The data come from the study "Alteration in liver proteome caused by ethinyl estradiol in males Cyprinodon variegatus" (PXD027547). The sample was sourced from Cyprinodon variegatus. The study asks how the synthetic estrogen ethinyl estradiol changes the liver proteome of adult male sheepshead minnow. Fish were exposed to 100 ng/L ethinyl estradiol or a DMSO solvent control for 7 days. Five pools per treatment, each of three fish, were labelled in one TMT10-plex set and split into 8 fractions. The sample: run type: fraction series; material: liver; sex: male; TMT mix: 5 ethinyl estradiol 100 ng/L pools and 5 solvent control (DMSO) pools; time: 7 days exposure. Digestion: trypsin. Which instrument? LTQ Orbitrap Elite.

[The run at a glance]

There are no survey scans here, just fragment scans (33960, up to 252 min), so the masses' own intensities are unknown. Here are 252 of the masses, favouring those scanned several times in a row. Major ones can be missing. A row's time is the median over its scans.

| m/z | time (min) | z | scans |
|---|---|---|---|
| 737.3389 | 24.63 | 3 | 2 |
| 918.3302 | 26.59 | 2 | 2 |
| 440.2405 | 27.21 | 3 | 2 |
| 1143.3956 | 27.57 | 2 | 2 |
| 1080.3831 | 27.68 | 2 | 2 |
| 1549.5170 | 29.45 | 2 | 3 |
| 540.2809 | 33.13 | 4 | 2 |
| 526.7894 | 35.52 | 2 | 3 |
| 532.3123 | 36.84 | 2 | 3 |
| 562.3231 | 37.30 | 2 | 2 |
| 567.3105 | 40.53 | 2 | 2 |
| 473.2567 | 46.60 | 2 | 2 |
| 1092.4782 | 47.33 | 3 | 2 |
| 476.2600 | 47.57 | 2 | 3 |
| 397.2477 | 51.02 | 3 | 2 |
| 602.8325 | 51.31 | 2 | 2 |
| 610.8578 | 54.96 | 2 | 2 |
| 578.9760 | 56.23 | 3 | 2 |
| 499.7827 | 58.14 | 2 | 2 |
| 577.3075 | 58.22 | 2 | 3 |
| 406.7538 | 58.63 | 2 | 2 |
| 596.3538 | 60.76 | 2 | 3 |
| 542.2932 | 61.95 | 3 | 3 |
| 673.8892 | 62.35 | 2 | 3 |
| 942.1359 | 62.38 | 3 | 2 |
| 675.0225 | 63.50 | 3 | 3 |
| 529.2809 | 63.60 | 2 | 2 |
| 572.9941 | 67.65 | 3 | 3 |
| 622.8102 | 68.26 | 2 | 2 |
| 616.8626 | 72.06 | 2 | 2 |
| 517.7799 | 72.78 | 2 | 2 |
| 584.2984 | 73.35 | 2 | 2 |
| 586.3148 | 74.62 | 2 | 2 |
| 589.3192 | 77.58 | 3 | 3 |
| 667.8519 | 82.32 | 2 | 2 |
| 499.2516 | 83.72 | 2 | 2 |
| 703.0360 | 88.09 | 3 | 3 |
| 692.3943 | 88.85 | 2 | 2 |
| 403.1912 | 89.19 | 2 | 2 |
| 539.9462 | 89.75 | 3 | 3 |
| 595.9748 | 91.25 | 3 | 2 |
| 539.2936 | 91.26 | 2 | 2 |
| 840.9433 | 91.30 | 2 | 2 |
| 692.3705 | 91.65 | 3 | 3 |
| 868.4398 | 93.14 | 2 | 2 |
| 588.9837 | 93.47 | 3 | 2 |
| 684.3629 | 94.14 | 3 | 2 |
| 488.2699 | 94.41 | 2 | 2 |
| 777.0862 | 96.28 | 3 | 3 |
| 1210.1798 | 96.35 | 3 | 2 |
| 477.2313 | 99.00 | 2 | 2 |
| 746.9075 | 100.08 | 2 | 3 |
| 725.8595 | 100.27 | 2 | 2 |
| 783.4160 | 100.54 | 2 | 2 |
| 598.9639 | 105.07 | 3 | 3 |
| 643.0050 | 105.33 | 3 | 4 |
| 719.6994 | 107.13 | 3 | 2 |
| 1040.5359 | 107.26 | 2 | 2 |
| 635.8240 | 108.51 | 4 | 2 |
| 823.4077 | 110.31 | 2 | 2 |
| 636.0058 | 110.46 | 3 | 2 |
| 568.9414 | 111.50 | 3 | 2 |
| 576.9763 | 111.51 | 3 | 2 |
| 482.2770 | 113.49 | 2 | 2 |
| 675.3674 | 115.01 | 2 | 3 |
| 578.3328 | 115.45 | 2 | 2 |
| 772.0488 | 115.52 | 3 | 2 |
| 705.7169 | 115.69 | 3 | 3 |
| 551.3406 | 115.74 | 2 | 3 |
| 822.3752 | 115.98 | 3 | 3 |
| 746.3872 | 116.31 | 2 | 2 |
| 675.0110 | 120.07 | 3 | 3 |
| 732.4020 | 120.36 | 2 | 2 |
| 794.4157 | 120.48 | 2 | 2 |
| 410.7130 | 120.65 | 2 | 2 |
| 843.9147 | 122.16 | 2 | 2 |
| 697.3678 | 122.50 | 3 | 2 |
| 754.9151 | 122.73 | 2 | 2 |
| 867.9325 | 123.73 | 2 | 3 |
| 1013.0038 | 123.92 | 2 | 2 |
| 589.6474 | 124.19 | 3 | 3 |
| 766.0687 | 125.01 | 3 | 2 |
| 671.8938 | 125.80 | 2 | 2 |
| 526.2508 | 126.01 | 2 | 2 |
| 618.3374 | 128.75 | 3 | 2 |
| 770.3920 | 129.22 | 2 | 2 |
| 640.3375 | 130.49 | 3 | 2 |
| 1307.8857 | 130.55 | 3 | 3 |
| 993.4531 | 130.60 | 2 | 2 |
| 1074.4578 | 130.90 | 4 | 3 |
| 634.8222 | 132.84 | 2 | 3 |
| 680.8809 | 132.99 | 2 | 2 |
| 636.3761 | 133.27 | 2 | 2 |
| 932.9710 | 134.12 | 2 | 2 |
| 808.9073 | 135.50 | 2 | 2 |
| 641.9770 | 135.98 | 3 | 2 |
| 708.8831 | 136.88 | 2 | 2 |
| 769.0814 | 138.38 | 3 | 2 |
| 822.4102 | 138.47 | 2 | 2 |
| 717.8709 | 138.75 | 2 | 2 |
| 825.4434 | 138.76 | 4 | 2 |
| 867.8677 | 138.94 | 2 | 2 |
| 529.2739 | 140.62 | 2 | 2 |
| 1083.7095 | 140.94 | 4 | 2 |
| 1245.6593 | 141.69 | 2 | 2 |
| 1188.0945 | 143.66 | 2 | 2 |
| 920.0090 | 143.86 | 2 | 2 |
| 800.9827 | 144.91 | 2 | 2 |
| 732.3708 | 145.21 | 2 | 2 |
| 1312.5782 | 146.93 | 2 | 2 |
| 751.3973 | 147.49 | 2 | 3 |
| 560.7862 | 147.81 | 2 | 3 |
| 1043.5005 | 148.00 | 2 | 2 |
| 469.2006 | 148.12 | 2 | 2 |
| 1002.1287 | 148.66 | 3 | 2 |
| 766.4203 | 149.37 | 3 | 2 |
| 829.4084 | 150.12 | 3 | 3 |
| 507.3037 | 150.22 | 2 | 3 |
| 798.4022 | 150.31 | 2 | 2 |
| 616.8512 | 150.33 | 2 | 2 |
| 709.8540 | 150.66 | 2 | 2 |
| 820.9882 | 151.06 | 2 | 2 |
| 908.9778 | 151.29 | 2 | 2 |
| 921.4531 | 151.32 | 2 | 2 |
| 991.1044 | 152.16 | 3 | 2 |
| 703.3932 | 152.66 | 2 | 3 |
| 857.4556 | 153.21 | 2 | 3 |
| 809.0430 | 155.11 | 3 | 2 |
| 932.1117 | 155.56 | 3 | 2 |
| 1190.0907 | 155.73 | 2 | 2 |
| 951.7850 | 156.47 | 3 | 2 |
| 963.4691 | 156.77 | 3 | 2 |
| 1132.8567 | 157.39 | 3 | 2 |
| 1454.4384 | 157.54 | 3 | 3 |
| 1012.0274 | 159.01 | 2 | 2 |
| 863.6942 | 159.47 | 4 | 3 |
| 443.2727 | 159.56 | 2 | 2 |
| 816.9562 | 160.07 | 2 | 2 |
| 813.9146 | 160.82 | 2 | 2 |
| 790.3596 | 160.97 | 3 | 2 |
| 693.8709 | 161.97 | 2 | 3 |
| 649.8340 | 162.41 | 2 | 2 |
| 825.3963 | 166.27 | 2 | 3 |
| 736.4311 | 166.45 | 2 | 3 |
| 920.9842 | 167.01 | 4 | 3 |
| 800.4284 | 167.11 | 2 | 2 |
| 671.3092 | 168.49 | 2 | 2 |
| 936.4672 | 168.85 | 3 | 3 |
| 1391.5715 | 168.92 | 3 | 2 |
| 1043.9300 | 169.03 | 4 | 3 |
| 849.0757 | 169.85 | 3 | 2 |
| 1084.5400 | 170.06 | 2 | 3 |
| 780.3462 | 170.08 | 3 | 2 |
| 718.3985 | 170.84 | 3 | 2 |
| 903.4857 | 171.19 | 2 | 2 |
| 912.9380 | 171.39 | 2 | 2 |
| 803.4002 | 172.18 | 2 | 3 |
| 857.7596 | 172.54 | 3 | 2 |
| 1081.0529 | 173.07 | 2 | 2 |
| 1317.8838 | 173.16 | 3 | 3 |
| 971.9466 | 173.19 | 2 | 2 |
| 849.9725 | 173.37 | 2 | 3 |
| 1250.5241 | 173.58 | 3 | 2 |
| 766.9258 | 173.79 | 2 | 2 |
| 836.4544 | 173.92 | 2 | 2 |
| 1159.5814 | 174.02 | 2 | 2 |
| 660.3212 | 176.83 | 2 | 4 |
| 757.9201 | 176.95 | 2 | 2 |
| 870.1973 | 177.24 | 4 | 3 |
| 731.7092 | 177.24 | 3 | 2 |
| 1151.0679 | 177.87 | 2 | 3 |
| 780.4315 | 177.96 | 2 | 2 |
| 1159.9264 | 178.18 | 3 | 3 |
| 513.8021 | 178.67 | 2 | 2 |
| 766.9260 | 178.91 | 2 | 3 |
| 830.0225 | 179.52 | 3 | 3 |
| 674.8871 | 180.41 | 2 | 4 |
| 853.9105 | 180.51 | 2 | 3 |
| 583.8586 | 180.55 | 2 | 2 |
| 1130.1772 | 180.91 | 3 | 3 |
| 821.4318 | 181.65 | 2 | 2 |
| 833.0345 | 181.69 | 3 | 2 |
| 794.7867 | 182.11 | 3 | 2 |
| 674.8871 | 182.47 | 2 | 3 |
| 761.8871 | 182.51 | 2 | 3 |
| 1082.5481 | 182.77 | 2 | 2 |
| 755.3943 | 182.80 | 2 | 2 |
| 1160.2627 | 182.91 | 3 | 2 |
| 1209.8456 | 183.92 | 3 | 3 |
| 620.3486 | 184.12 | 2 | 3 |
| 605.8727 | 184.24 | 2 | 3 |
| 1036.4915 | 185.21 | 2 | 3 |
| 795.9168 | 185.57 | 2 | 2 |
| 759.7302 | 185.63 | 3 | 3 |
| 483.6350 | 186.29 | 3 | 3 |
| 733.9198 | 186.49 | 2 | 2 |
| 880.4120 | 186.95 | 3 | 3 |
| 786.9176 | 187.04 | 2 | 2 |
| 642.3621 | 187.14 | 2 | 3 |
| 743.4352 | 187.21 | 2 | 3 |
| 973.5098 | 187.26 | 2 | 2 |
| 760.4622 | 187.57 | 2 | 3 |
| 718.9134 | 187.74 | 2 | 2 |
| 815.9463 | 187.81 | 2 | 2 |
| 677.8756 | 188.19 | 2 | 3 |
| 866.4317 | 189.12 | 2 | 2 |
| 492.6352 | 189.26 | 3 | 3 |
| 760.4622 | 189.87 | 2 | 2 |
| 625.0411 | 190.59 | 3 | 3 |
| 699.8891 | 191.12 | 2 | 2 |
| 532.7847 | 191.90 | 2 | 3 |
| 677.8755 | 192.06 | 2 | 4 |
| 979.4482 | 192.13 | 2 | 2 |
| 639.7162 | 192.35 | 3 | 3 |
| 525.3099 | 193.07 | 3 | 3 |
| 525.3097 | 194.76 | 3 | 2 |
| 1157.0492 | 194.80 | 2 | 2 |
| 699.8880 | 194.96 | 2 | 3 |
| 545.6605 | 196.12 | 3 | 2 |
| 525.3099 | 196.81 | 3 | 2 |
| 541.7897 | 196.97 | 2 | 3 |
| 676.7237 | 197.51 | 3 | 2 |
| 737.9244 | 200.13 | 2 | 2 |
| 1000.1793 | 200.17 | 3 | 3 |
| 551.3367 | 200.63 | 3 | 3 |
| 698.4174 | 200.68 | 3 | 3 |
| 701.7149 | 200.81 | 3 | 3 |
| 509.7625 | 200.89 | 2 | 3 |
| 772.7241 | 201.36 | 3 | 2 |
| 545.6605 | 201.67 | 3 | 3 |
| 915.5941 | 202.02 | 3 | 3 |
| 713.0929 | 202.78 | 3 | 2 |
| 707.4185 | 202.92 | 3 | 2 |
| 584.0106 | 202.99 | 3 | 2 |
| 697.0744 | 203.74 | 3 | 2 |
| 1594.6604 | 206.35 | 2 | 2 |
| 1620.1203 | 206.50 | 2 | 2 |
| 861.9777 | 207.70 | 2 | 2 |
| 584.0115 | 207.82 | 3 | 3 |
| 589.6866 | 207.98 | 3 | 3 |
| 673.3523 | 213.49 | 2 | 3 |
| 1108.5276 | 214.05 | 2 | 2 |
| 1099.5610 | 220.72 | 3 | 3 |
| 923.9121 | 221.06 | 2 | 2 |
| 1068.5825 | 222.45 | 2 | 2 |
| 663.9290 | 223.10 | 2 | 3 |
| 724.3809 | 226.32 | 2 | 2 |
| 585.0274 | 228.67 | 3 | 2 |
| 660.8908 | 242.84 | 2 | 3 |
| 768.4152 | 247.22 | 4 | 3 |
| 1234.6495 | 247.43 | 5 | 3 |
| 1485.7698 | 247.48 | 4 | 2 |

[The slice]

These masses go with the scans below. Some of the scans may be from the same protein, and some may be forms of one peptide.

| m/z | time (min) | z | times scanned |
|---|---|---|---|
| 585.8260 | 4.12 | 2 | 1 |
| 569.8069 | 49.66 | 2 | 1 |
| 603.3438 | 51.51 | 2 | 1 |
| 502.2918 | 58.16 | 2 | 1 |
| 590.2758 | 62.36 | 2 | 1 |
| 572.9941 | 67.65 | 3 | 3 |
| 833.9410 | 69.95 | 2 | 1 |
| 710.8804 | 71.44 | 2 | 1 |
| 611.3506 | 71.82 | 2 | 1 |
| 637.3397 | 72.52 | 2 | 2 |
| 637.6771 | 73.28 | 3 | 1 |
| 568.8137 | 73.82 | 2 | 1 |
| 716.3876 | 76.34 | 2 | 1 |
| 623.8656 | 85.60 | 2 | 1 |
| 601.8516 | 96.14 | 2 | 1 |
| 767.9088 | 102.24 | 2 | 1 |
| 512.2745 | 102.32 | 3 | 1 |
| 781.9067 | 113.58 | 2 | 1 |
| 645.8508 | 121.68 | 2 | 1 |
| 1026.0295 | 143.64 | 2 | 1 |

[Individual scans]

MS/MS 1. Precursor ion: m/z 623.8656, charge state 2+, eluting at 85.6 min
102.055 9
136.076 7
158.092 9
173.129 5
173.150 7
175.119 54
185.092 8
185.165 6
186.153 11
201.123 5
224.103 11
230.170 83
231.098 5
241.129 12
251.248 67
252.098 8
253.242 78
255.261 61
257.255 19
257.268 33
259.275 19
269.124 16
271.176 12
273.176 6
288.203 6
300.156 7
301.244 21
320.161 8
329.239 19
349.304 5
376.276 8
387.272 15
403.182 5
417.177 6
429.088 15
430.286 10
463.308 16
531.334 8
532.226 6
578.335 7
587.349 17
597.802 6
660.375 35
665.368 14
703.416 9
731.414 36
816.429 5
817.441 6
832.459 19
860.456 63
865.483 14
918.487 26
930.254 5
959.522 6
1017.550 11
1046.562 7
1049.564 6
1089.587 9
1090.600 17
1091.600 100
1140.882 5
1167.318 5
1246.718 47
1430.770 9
Ranked matches:
- [TMT6plex]-VTTEAEVLR (very strong)
Protein: Apolipoprotein A-I-like (A0A3Q2G1M8)
Labelled peaks:
102.055: immonium E
158.092: y1-NH3
175.119: y1
230.170: intact tag
271.176: y2-NH3
288.203: y2
300.156: internal-AEV
301.244: a1
329.239: b1
387.272: y3
403.182: internal-TTEA
430.286: b2
531.334: b3
587.349: y5
660.375: b4
703.416: a5
731.414: b5
817.441: y7
832.459: a6
860.456: b6
918.487: y8
959.522: b7
1246.718: p

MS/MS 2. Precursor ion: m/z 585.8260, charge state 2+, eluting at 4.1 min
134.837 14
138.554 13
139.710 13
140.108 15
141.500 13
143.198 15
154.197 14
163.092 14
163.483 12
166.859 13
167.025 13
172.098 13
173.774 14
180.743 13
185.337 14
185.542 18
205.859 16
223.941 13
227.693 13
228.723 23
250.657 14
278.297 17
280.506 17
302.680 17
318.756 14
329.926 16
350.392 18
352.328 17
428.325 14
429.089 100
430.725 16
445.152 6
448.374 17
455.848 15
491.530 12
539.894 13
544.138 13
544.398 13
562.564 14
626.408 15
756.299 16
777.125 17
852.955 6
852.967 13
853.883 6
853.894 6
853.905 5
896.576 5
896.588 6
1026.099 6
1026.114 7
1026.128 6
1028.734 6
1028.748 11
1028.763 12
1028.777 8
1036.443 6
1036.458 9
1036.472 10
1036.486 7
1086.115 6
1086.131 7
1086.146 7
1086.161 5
Ranked matches: unidentified

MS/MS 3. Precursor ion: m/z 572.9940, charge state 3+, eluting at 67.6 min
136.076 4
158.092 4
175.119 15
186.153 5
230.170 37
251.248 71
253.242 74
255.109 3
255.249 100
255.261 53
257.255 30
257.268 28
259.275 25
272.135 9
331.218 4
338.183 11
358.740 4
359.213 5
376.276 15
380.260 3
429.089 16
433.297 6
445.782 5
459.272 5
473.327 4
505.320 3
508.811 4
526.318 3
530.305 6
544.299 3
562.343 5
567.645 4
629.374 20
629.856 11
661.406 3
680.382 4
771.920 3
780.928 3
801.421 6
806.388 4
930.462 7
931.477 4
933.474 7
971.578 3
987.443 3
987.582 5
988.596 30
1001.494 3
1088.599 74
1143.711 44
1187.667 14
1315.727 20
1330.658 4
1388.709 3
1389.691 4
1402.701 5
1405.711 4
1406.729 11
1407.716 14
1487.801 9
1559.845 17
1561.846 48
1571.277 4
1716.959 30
Ranked matches:
- [TMT6plex]-EK[TMT6plex]AEGDVAGLNR (very strong)
Protein: Tropomyosin 4a (A0A3Q2C9B2)
Labelled peaks:
158.092: y1-NH3
175.119: y1
230.170: intact tag
272.135: y2-NH3
331.218: a1
358.740: b2^2
359.213: b1
459.272: y4
530.305: y5
629.374: y6
629.856: b8^2
801.421: y8
930.462: y9
1001.494: y10
1088.599: b6
1187.667: b7
1315.727: b9
1716.959: p

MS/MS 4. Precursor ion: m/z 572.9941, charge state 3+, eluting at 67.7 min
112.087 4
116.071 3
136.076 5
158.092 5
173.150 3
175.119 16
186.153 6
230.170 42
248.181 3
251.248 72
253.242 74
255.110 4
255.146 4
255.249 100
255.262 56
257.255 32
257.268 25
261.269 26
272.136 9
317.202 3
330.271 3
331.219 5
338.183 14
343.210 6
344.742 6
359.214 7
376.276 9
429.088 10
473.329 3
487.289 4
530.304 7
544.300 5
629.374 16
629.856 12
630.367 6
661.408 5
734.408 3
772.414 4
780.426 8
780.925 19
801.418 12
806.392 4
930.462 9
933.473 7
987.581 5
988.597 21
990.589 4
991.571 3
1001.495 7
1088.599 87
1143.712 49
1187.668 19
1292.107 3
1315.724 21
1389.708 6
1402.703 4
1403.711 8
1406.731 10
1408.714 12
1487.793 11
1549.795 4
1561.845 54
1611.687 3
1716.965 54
Same precursor as scan 3 and at about the same time. Recurring here: scan 3's b8^2, b9, y1, y5, y6, y8, y9 and y10.
Ranked matches:
- [TMT6plex]-EK[TMT6plex]AEGDVAGLNR (very strong)
Protein: Tropomyosin 4a (A0A3Q2C9B2)
Labelled peaks:
112.087: immonium R-NH3
158.092: y1-NH3
175.119: y1
230.170: intact tag
272.136: y2-NH3
331.219: a1
359.214: b1
487.289: b5^2
530.304: y5
629.374: y6
629.856: b8^2
801.418: y8
930.462: y9
1001.495: y10
1088.599: b6
1187.668: b7
1315.724: b9
1716.965: p

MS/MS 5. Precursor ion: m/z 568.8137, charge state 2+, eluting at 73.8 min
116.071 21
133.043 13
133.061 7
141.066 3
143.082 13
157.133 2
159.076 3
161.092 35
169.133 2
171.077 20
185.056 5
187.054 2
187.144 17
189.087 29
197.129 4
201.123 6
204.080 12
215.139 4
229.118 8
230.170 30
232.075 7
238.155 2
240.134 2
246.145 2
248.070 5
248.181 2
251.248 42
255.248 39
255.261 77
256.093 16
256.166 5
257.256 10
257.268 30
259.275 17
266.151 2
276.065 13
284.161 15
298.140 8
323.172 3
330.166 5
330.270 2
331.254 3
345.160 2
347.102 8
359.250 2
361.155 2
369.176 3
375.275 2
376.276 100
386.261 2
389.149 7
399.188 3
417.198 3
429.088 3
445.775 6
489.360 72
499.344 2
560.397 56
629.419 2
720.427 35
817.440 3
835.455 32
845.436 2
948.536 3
Ranked matches:
- STLDC[Carbamidomethyl]AIK[TMT6plex] (moderate)
- STLDC[Carbamidomethyl]ALK[TMT6plex] (very weak)
These differ only by I and L, which have the same mass.
Protein: Solute carrier family 25 member 1 (A0A3Q2DTK1)
Labelled peaks for the first candidate:
133.043: immonium C(cam)
161.092: a2
171.077: b2-H2O
187.144: internal-TL-CO
189.087: b2
197.129: internal-TL-H2O
201.123: internal-LD-CO
204.080: internal-C[Carbamidomethyl]A-CO
215.139: internal-TL
229.118: internal-LD
230.170: intact tag
232.075: internal-C[Carbamidomethyl]A
248.070: internal-DC[Carbamidomethyl]-CO
276.065: internal-DC[Carbamidomethyl]
284.161: b3-H2O
330.166: internal-TLD
345.160: internal-C[Carbamidomethyl]AI
347.102: internal-DC[Carbamidomethyl]A
359.250: y1-NH3
376.276: y1
389.149: internal-LDC[Carbamidomethyl]
399.188: b4-H2O
417.198: b4
489.360: y2
560.397: y3
720.427: y4
817.440: y5-H2O
835.455: y5
948.536: y6

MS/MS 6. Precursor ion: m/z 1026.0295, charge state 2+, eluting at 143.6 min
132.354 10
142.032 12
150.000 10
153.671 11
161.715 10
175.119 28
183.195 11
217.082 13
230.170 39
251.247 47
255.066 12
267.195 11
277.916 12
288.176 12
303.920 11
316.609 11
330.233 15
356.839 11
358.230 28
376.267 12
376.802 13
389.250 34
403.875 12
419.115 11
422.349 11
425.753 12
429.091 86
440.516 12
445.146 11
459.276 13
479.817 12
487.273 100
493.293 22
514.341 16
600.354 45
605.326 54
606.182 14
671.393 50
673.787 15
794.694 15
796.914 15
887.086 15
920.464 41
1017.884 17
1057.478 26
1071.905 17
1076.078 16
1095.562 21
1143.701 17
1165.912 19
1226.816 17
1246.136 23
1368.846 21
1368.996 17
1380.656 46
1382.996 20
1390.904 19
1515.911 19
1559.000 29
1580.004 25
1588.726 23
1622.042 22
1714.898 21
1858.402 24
Ranked matches:
- [TMT6plex]-QELAPFTDSLDTDTLR (very strong)
Protein: Apolipoprotein A-I-like (A0A3Q2G1M8)
Labelled peaks:
175.119: y1
230.170: intact tag
330.233: a1
358.230: b1
389.250: y3
459.276: a2
487.273: b2
600.354: b3
605.326: y5
671.393: b4
920.464: y8
1380.656: y12

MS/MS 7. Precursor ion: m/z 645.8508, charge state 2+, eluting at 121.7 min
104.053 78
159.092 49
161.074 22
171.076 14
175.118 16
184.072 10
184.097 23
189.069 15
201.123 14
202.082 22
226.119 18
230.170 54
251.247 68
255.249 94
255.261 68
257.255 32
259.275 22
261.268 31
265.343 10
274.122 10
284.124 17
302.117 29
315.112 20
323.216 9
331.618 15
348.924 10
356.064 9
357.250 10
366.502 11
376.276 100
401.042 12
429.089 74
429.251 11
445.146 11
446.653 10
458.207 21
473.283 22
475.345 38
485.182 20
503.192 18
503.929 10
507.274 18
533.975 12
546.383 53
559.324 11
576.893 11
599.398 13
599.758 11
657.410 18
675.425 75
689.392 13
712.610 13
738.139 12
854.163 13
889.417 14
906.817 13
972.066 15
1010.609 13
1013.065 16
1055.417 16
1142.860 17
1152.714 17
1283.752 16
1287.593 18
Ranked matches:
- [Acetyl]-AGMNSLEAVK[TMT6plex] (very strong)
Protein: Tropomyosin 4a (A0A3Q2C9B2)
Labelled peaks:
104.053: immonium M
171.076: b2
230.170: intact tag
274.122: a3
302.117: b3
376.276: y1
475.345: y2
485.182: b5-H2O
503.192: b5
546.383: y3
657.410: y4-H2O
675.425: y4

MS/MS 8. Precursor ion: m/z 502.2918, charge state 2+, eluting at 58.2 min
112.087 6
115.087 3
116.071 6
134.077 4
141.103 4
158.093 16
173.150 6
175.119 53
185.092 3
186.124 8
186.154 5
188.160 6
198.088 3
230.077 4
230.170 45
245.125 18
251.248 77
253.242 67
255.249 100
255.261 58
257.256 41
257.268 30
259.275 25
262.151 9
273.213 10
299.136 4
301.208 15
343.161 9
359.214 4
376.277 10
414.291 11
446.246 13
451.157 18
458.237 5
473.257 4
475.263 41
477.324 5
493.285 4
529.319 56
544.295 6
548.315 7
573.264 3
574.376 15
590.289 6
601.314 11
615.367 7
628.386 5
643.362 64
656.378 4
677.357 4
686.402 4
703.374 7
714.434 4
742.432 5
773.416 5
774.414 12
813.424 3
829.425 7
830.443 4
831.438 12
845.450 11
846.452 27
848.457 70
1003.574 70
Ranked matches:
- [TMT6plex]-ALDNVSR (very strong)
Protein: Apoptosis-inducing factor 1, mitochondrial (A0A3Q2GLN5)
Labelled peaks:
112.087: immonium R-NH3
158.093: y1-NH3
175.119: y1
230.170: intact tag
245.125: y2-NH3
262.151: y2
273.213: a1
301.208: b1
343.161: internal-LDN
414.291: b2
458.237: y4-NH3
475.263: y4
493.285: p-H2O^2
529.319: b3
573.264: y5-NH3
590.289: y5
615.367: a4
643.362: b4
703.374: y6
714.434: a5
742.432: b5
1003.574: p

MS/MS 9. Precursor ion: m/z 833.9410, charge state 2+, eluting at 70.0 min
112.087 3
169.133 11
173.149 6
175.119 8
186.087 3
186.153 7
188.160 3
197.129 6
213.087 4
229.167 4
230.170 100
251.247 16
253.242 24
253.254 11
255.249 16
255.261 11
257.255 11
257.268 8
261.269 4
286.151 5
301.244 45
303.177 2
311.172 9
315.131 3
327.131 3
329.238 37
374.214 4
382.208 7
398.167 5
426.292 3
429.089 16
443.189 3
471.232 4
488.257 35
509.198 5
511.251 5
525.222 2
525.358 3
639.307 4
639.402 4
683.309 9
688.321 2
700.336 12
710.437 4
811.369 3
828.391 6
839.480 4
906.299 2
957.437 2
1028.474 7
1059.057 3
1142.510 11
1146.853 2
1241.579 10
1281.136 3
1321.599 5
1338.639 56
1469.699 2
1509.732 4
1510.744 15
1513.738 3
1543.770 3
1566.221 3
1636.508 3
Ranked matches:
- [TMT6plex]-VPVNAEQPDNAQR (very strong)
Protein: glucuronosyltransferase (A0A3Q2GNB6)
Labelled peaks:
112.087: immonium R-NH3
169.133: internal-PV-CO
175.119: y1
186.087: internal-NA
197.129: internal-PV
213.087: internal-PD
230.170: intact tag
286.151: y2-NH3
301.244: a1
303.177: y2
311.172: internal-PVN
315.131: internal-NAE
327.131: internal-PDN
329.238: b1
374.214: y3
382.208: internal-PVNA
398.167: internal-PDNA
426.292: b2
443.189: internal-NAEQ
471.232: y4-NH3
488.257: y4
511.251: internal-PVNAE
525.358: b3
639.307: internal-PVNAEQ
639.402: b4
683.309: y6-NH3
700.336: y6
710.437: b5
811.369: y7-NH3
828.391: y7
839.480: b6
957.437: y8
1028.474: y9
1142.510: y10
1241.579: y11
1338.639: y12

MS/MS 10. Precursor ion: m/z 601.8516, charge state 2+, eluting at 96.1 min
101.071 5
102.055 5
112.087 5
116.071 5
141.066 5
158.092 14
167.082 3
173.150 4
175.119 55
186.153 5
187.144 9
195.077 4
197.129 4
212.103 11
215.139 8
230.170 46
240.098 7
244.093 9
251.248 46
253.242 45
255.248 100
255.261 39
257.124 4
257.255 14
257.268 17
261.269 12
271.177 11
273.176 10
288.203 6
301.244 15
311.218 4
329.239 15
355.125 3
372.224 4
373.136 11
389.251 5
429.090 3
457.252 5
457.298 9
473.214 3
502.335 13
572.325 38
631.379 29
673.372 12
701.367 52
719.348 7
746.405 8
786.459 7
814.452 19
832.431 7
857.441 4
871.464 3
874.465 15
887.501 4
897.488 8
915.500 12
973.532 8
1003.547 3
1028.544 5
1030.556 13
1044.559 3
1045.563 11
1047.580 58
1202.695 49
Ranked matches:
- [TMT6plex]-VQDELTLR (very strong)
Protein: Apolipoprotein A-I-like (A0A3Q2G1M8)
Labelled peaks:
101.071: immonium Q
102.055: immonium E
112.087: immonium R-NH3
158.092: y1-NH3
175.119: y1
230.170: intact tag
271.177: y2-NH3
288.203: y2
301.244: a1
329.239: b1
355.125: internal-QDE-H2O
372.224: y3-NH3
373.136: internal-QDE
389.251: y3
457.298: b2
502.335: y4
572.325: b3
631.379: y5
673.372: a4
701.367: b4
746.405: y6
786.459: a5
814.452: b5
857.441: y7-NH3
874.465: y7
887.501: a6
897.488: b6-H2O
915.500: b6
1202.695: p

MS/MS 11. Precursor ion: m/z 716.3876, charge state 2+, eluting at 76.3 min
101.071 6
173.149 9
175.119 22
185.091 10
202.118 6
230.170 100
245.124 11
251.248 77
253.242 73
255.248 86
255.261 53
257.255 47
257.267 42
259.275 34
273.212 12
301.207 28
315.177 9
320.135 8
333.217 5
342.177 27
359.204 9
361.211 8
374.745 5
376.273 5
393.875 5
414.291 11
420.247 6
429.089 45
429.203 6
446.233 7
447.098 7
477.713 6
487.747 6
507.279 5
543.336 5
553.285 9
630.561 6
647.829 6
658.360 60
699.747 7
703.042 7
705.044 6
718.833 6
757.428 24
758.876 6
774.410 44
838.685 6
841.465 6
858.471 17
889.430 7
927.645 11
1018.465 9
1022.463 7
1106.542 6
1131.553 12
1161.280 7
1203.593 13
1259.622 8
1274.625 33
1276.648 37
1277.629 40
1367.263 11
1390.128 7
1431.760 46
Ranked matches:
- [TMT6plex]-AIEDVTQSPSR (very strong)
Protein: Enhancer of mRNA-decapping protein 4 (A0A3Q2DT21)
Labelled peaks:
101.071: immonium Q
175.119: y1
230.170: intact tag
245.124: y2-NH3
273.212: a1
301.207: b1
342.177: y3-NH3
359.204: y3
414.291: b2
429.203: y4-NH3
446.233: y4
543.336: b3
658.360: b4
757.428: b5
774.410: y7
858.471: b6
889.430: y8
1018.465: y9
1131.553: y10
1431.760: p

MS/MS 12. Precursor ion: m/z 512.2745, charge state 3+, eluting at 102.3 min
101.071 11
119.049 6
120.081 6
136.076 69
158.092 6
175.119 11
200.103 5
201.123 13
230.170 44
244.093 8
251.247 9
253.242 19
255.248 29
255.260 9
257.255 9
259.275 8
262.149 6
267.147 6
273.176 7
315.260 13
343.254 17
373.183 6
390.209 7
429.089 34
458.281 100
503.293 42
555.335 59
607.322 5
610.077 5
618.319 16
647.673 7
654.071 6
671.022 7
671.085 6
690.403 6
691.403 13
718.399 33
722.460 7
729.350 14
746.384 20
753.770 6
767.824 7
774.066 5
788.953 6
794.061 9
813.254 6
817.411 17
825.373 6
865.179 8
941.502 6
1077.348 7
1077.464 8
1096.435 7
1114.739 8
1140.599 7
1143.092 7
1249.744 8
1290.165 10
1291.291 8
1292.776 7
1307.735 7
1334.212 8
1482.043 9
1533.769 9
Ranked matches:
- [TMT6plex]-LDPYAQDLQSR (very strong)
Protein: Apolipoprotein A-I-like (A0A3Q2G1M8)
Labelled peaks:
101.071: immonium Q
136.076: immonium Y
158.092: y1-NH3
175.119: y1
200.103: internal-AQ
230.170: intact tag
244.093: internal-QD
262.149: y2
315.260: a1
343.254: b1
373.183: y3-NH3
390.209: y3
458.281: b2
503.293: y4
555.335: b3
618.319: y5
690.403: a4
718.399: b4
729.350: y6-NH3
746.384: y6
817.411: y7

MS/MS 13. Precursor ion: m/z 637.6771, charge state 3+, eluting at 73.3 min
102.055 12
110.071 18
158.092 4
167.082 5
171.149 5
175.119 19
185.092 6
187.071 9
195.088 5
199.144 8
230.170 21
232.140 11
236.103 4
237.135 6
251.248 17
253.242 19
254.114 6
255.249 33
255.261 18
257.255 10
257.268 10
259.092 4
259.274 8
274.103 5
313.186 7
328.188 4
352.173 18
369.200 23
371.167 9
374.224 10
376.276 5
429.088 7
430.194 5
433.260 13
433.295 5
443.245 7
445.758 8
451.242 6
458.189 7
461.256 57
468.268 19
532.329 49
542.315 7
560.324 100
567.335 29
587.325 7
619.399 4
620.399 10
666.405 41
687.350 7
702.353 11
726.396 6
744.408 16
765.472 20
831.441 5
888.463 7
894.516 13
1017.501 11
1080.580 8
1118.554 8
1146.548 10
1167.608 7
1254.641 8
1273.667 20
Ranked matches:
- [TMT6plex]-GSSVPSSGEEVVVVHGR (very strong)
Protein: Acetyl-CoA acyltransferase 1 (A0A3Q2CLQ9)
Labelled peaks:
102.055: immonium E
110.071: immonium H
158.092: y1-NH3
167.082: internal-PS-H2O
171.149: internal-VV-CO
175.119: y1
185.092: internal-PS
187.071: internal-GE
195.088: internal-HG
199.144: internal-VV
230.170: intact tag
232.140: y2
237.135: internal-VH
259.092: internal-EE
274.103: internal-SGE
328.188: internal-EVV
352.173: y3-NH3
369.200: y3
374.224: b2
433.260: a3
443.245: b3-H2O
451.242: y4-NH3
458.189: internal-PSSGE
461.256: b3
468.268: y4
532.329: a4
542.315: b4-H2O
560.324: b4
567.335: y5
666.405: y6
726.396: b6-H2O
744.408: b6
765.472: y7
831.441: b7
888.463: b8
894.516: y8
1017.501: b9
1080.580: y10
1118.554: a10
1146.548: b10
1167.608: y11
1254.641: y12

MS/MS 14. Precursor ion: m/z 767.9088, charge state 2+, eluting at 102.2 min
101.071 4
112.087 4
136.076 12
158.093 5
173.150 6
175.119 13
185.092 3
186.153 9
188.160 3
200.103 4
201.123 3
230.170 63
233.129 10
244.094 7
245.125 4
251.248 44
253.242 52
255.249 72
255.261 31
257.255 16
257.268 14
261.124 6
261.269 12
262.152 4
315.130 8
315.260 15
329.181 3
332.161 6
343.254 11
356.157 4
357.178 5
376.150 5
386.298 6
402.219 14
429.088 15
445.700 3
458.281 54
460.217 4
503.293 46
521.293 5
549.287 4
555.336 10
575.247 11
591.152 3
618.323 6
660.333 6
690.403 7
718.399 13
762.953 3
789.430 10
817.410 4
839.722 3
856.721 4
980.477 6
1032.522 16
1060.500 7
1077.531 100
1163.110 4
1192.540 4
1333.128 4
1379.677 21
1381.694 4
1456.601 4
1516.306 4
Same neutral mass as scan 12, in a different charge state and at about the same time. Recurring here: that scan's b2, b3, b4, y1, y2, y4, y5 and y7.
Ranked matches:
- [TMT6plex]-LDPYAQDLQSR (very strong)
Protein: Apolipoprotein A-I-like (A0A3Q2G1M8)
Labelled peaks:
101.071: immonium Q
112.087: immonium R-NH3
136.076: immonium Y
158.093: y1-NH3
175.119: y1
230.170: intact tag
245.125: y2-NH3
262.152: y2
315.130: internal-AQD
315.260: a1
329.181: internal-LQS
332.161: internal-PYA
343.254: b1
357.178: internal-QDL
376.150: internal-DPY
458.281: b2
460.217: internal-PYAQ
503.293: y4
555.336: b3
575.247: internal-PYAQD
618.323: y5
690.403: a4
718.399: b4
789.430: b5
817.410: y7
980.477: y8
1032.522: b7
1060.500: y9-NH3
1077.531: y9

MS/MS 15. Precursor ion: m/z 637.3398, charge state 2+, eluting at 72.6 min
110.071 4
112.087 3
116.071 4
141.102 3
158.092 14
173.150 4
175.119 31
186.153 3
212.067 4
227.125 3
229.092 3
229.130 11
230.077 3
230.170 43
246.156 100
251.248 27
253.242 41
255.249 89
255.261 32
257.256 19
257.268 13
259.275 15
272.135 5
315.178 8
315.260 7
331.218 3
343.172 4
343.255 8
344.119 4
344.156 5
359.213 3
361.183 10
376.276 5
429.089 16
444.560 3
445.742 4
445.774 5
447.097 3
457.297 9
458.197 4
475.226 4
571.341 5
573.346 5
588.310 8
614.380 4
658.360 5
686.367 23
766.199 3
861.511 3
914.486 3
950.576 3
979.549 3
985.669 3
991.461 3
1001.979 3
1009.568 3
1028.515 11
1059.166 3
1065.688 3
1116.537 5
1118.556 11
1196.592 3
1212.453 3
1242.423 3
Ranked matches:
- [TMT6plex]-LNNDLNN[Deamidated]AR (very strong)
Protein: Apolipoprotein A-I-like (A0A3Q2G1M8)
Labelled peaks:
112.087: immonium R-NH3
158.092: y1-NH3
175.119: y1
229.130: y2-NH3
230.170: intact tag
246.156: y2
315.260: a1
343.172: y3-H2O
343.255: b1
344.119: internal-NND
344.156: y3-NH3
361.183: y3
457.297: b2
458.197: y4-NH3
475.226: y4
571.341: b3
588.310: y5
686.367: b4
1028.515: b7

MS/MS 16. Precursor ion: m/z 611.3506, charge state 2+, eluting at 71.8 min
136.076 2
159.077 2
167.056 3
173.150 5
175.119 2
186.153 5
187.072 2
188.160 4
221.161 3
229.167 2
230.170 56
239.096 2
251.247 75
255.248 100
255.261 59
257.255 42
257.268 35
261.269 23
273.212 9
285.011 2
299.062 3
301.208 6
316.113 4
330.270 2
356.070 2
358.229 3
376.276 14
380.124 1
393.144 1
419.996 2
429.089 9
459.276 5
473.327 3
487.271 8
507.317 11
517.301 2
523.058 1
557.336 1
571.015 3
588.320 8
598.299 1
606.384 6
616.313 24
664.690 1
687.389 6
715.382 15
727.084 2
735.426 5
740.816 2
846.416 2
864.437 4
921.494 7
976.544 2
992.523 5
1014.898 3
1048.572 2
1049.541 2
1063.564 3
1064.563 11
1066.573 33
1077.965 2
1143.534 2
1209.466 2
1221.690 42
Ranked matches:
- [TMT6plex]-AGEEVMK[TMT6plex] (very strong)
Protein: Apoptosis-inducing factor 1, mitochondrial (A0A3Q2GLN5)
Labelled peaks:
230.170: intact tag
273.212: a1
301.208: b1
358.229: b2
376.276: y1
459.276: a3
487.271: b3
507.317: y2
588.320: a4
598.299: b4-H2O
606.384: y3
616.313: b4
687.389: a5
715.382: b5
735.426: y4
846.416: b6
921.494: y6
1221.690: p

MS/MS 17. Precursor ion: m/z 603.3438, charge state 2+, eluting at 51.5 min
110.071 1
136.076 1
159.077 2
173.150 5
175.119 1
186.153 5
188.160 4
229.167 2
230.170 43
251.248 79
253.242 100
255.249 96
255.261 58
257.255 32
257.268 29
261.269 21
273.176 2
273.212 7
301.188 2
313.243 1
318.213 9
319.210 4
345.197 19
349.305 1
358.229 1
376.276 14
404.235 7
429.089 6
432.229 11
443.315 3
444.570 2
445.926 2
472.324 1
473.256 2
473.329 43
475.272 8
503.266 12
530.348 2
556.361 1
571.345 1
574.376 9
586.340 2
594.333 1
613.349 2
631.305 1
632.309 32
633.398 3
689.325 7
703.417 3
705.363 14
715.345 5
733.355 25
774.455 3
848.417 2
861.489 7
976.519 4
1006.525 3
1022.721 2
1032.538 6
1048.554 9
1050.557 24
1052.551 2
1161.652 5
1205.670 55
Ranked matches:
- [TMT6plex]-DSAETPK[TMT6plex] (very strong)
Protein: glucuronosyltransferase (A0A3Q2GNB6)
Labelled peaks:
230.170: intact tag
345.197: b1
376.276: y1
404.235: a2
432.229: b2
473.329: y2
475.272: a3
503.266: b3
556.361: y3-H2O
574.376: y3
594.333: p-H2O^2
632.309: b4
703.417: y4
705.363: a5
715.345: b5-H2O
733.355: b5
774.455: y5
861.489: y6
1205.670: p

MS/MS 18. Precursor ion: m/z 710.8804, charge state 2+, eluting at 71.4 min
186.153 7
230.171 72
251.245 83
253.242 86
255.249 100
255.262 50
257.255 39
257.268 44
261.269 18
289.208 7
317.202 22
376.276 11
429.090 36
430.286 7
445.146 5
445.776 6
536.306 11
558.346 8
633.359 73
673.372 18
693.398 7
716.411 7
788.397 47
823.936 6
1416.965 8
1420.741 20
Ranked matches:
- [TMT6plex]-SLQDDPC[Carbamidomethyl]K[TMT6plex] (very strong)
Protein: Starch-binding domain-containing protein 1 (A0A3Q2DRS7)
Labelled peaks:
230.171: intact tag
289.208: a1
317.202: b1
376.276: y1
430.286: b2
536.306: y2
558.346: b3
633.359: y3
673.372: b4
788.397: b5

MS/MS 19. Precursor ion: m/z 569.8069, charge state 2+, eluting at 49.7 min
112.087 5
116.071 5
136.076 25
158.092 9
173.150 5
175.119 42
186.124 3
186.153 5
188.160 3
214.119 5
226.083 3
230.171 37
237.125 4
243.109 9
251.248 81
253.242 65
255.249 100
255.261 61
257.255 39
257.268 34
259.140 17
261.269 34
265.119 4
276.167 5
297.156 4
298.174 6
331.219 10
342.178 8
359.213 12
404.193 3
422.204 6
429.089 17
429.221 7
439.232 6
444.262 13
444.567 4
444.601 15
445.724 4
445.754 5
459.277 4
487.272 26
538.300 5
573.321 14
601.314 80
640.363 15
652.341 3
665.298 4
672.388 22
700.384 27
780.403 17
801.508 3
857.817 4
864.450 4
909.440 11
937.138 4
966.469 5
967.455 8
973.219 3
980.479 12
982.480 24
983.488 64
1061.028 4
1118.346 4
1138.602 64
Ranked matches:
- [TMT6plex]-EQNVYTR (very strong)
Protein: 5'-AMP-activated protein kinase subunit gamma-1 (A0A3Q2DLH6)
Labelled peaks:
112.087: immonium R-NH3
136.076: immonium Y
158.092: y1-NH3
175.119: y1
230.171: intact tag
259.140: y2-NH3
276.167: y2
331.219: a1
342.178: internal-QNV
359.213: b1
422.204: y3-NH3
439.232: y3
459.277: a2
487.272: b2
538.300: y4
573.321: a3
601.314: b3
652.341: y5
672.388: a4
700.384: b4
780.403: y6
1138.602: p

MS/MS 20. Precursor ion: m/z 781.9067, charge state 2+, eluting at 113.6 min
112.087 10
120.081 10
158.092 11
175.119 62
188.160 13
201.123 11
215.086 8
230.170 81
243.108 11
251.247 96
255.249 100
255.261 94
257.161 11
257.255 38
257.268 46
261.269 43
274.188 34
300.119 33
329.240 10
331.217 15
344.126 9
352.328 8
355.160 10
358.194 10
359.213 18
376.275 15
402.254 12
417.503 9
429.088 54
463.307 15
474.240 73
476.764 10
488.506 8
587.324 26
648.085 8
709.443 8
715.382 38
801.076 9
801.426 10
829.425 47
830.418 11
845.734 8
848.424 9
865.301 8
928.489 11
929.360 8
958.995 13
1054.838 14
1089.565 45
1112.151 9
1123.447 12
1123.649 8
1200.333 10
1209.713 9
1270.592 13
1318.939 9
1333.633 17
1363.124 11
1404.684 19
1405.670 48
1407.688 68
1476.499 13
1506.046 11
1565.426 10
Ranked matches:
- [TMT6plex]-EDIQNVMTEVR (very strong)
Protein: Coatomer subunit beta (A0A3Q2DQT9)
Labelled peaks:
112.087: immonium R-NH3
158.092: y1-NH3
175.119: y1
230.170: intact tag
257.161: y2-NH3
274.188: y2
331.217: a1
359.213: b1
474.240: b2
587.324: b3
715.382: b4
801.426: a5
829.425: b5
830.418: y7-H2O
848.424: y7
928.489: b6
1089.565: y9

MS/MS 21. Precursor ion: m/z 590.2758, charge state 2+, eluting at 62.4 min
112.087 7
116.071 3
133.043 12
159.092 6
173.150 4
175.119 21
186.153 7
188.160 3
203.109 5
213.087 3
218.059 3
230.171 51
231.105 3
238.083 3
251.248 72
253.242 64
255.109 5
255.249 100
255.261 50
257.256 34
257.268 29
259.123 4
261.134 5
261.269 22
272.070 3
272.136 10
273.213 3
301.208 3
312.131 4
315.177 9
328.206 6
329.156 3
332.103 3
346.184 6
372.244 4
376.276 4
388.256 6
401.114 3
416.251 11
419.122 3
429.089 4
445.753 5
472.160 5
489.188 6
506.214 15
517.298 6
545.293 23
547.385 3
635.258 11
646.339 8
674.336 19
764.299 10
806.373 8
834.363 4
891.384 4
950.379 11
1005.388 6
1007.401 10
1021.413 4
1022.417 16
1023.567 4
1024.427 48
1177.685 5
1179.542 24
Ranked matches:
- [TMT6plex]-WEEC[Carbamidomethyl]GNR (very strong)
Protein: Starch-binding domain-containing protein 1 (A0A3Q2DRS7)
Labelled peaks:
112.087: immonium R-NH3
133.043: immonium C(cam)
159.092: immonium W
175.119: y1
230.171: intact tag
272.136: y2-NH3
329.156: y3-NH3
346.184: y3
388.256: a1
416.251: b1
489.188: y4-NH3
506.214: y4
517.298: a2
545.293: b2
635.258: y5
646.339: a3
674.336: b3
764.299: y6
806.373: a4
834.363: b4
891.384: b5
1179.542: p

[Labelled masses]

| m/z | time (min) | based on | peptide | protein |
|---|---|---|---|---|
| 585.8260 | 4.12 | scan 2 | unlabelled | - |
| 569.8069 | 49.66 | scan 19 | [TMT6plex]-EQNVYTR | 5'-AMP-activated protein kinase subunit gamma-1 (A0A3Q2DLH6) |
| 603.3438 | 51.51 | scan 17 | [TMT6plex]-DSAETPK[TMT6plex] | glucuronosyltransferase (A0A3Q2GNB6) |
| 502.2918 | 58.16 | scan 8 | [TMT6plex]-ALDNVSR | Apoptosis-inducing factor 1, mitochondrial (A0A3Q2GLN5) |
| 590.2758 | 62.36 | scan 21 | [TMT6plex]-WEEC[Carbamidomethyl]GNR | Starch-binding domain-containing protein 1 (A0A3Q2DRS7) |
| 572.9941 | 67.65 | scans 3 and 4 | [TMT6plex]-EK[TMT6plex]AEGDVAGLNR | Tropomyosin 4a (A0A3Q2C9B2) |
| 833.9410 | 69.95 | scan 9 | [TMT6plex]-VPVNAEQPDNAQR | glucuronosyltransferase (A0A3Q2GNB6) |
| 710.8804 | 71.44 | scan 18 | [TMT6plex]-SLQDDPC[Carbamidomethyl]K[TMT6plex] | Starch-binding domain-containing protein 1 (A0A3Q2DRS7) |
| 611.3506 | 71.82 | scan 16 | [TMT6plex]-AGEEVMK[TMT6plex] | Apoptosis-inducing factor 1, mitochondrial (A0A3Q2GLN5) |
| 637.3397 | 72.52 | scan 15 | [TMT6plex]-LNNDLNN[Deamidated]AR | Apolipoprotein A-I-like (A0A3Q2G1M8) |
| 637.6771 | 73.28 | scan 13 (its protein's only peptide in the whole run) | [TMT6plex]-GSSVPSSGEEVVVVHGR | Acetyl-CoA acyltransferase 1 (A0A3Q2CLQ9) (rests on one peptide) |
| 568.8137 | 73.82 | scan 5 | STLDC[Carbamidomethyl]AIK[TMT6plex] (I or L uncertain) | Solute carrier family 25 member 1 (A0A3Q2DTK1) |
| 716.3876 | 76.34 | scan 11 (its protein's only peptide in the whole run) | [TMT6plex]-AIEDVTQSPSR | Enhancer of mRNA-decapping protein 4 (A0A3Q2DT21) (rests on one peptide) |
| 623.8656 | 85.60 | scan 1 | [TMT6plex]-VTTEAEVLR | Apolipoprotein A-I-like (A0A3Q2G1M8) |
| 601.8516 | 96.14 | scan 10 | [TMT6plex]-VQDELTLR | Apolipoprotein A-I-like (A0A3Q2G1M8) |
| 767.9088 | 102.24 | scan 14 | [TMT6plex]-LDPYAQDLQSR | Apolipoprotein A-I-like (A0A3Q2G1M8) |
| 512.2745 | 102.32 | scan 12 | [TMT6plex]-LDPYAQDLQSR | Apolipoprotein A-I-like (A0A3Q2G1M8) |
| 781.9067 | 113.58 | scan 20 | [TMT6plex]-EDIQNVMTEVR | Coatomer subunit beta (A0A3Q2DQT9) |
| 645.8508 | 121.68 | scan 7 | [Acetyl]-AGMNSLEAVK[TMT6plex] | Tropomyosin 4a (A0A3Q2C9B2) |
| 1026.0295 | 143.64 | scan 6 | [TMT6plex]-QELAPFTDSLDTDTLR | Apolipoprotein A-I-like (A0A3Q2G1M8) |

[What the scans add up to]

- Scans 1, 6, 10, 12, 14 and 15: 5 peptides of Apolipoprotein A-I-like (A0A3Q2G1M8). These scans cover residues 96-104, 107-115, 138-153, 207-214 and 233-243 of its 255 residues.
- Scans 3, 4 and 7: 2 peptides of Tropomyosin 4a (A0A3Q2C9B2). These scans cover residues 2-11 and 43-54 of its 248 residues.
- Scans 8 and 16: 2 peptides of Apoptosis-inducing factor 1, mitochondrial (A0A3Q2GLN5). These scans cover residues 303-309 and 322-328 of its 640 residues.
- Scans 9 and 17: 2 peptides of glucuronosyltransferase (A0A3Q2GNB6). These scans cover residues 27-33 and 419-431 of its 552 residues.
- Scans 18 and 21: 2 peptides of Starch-binding domain-containing protein 1 (A0A3Q2DRS7). These scans cover residues 50-57 and 310-316 of its 335 residues.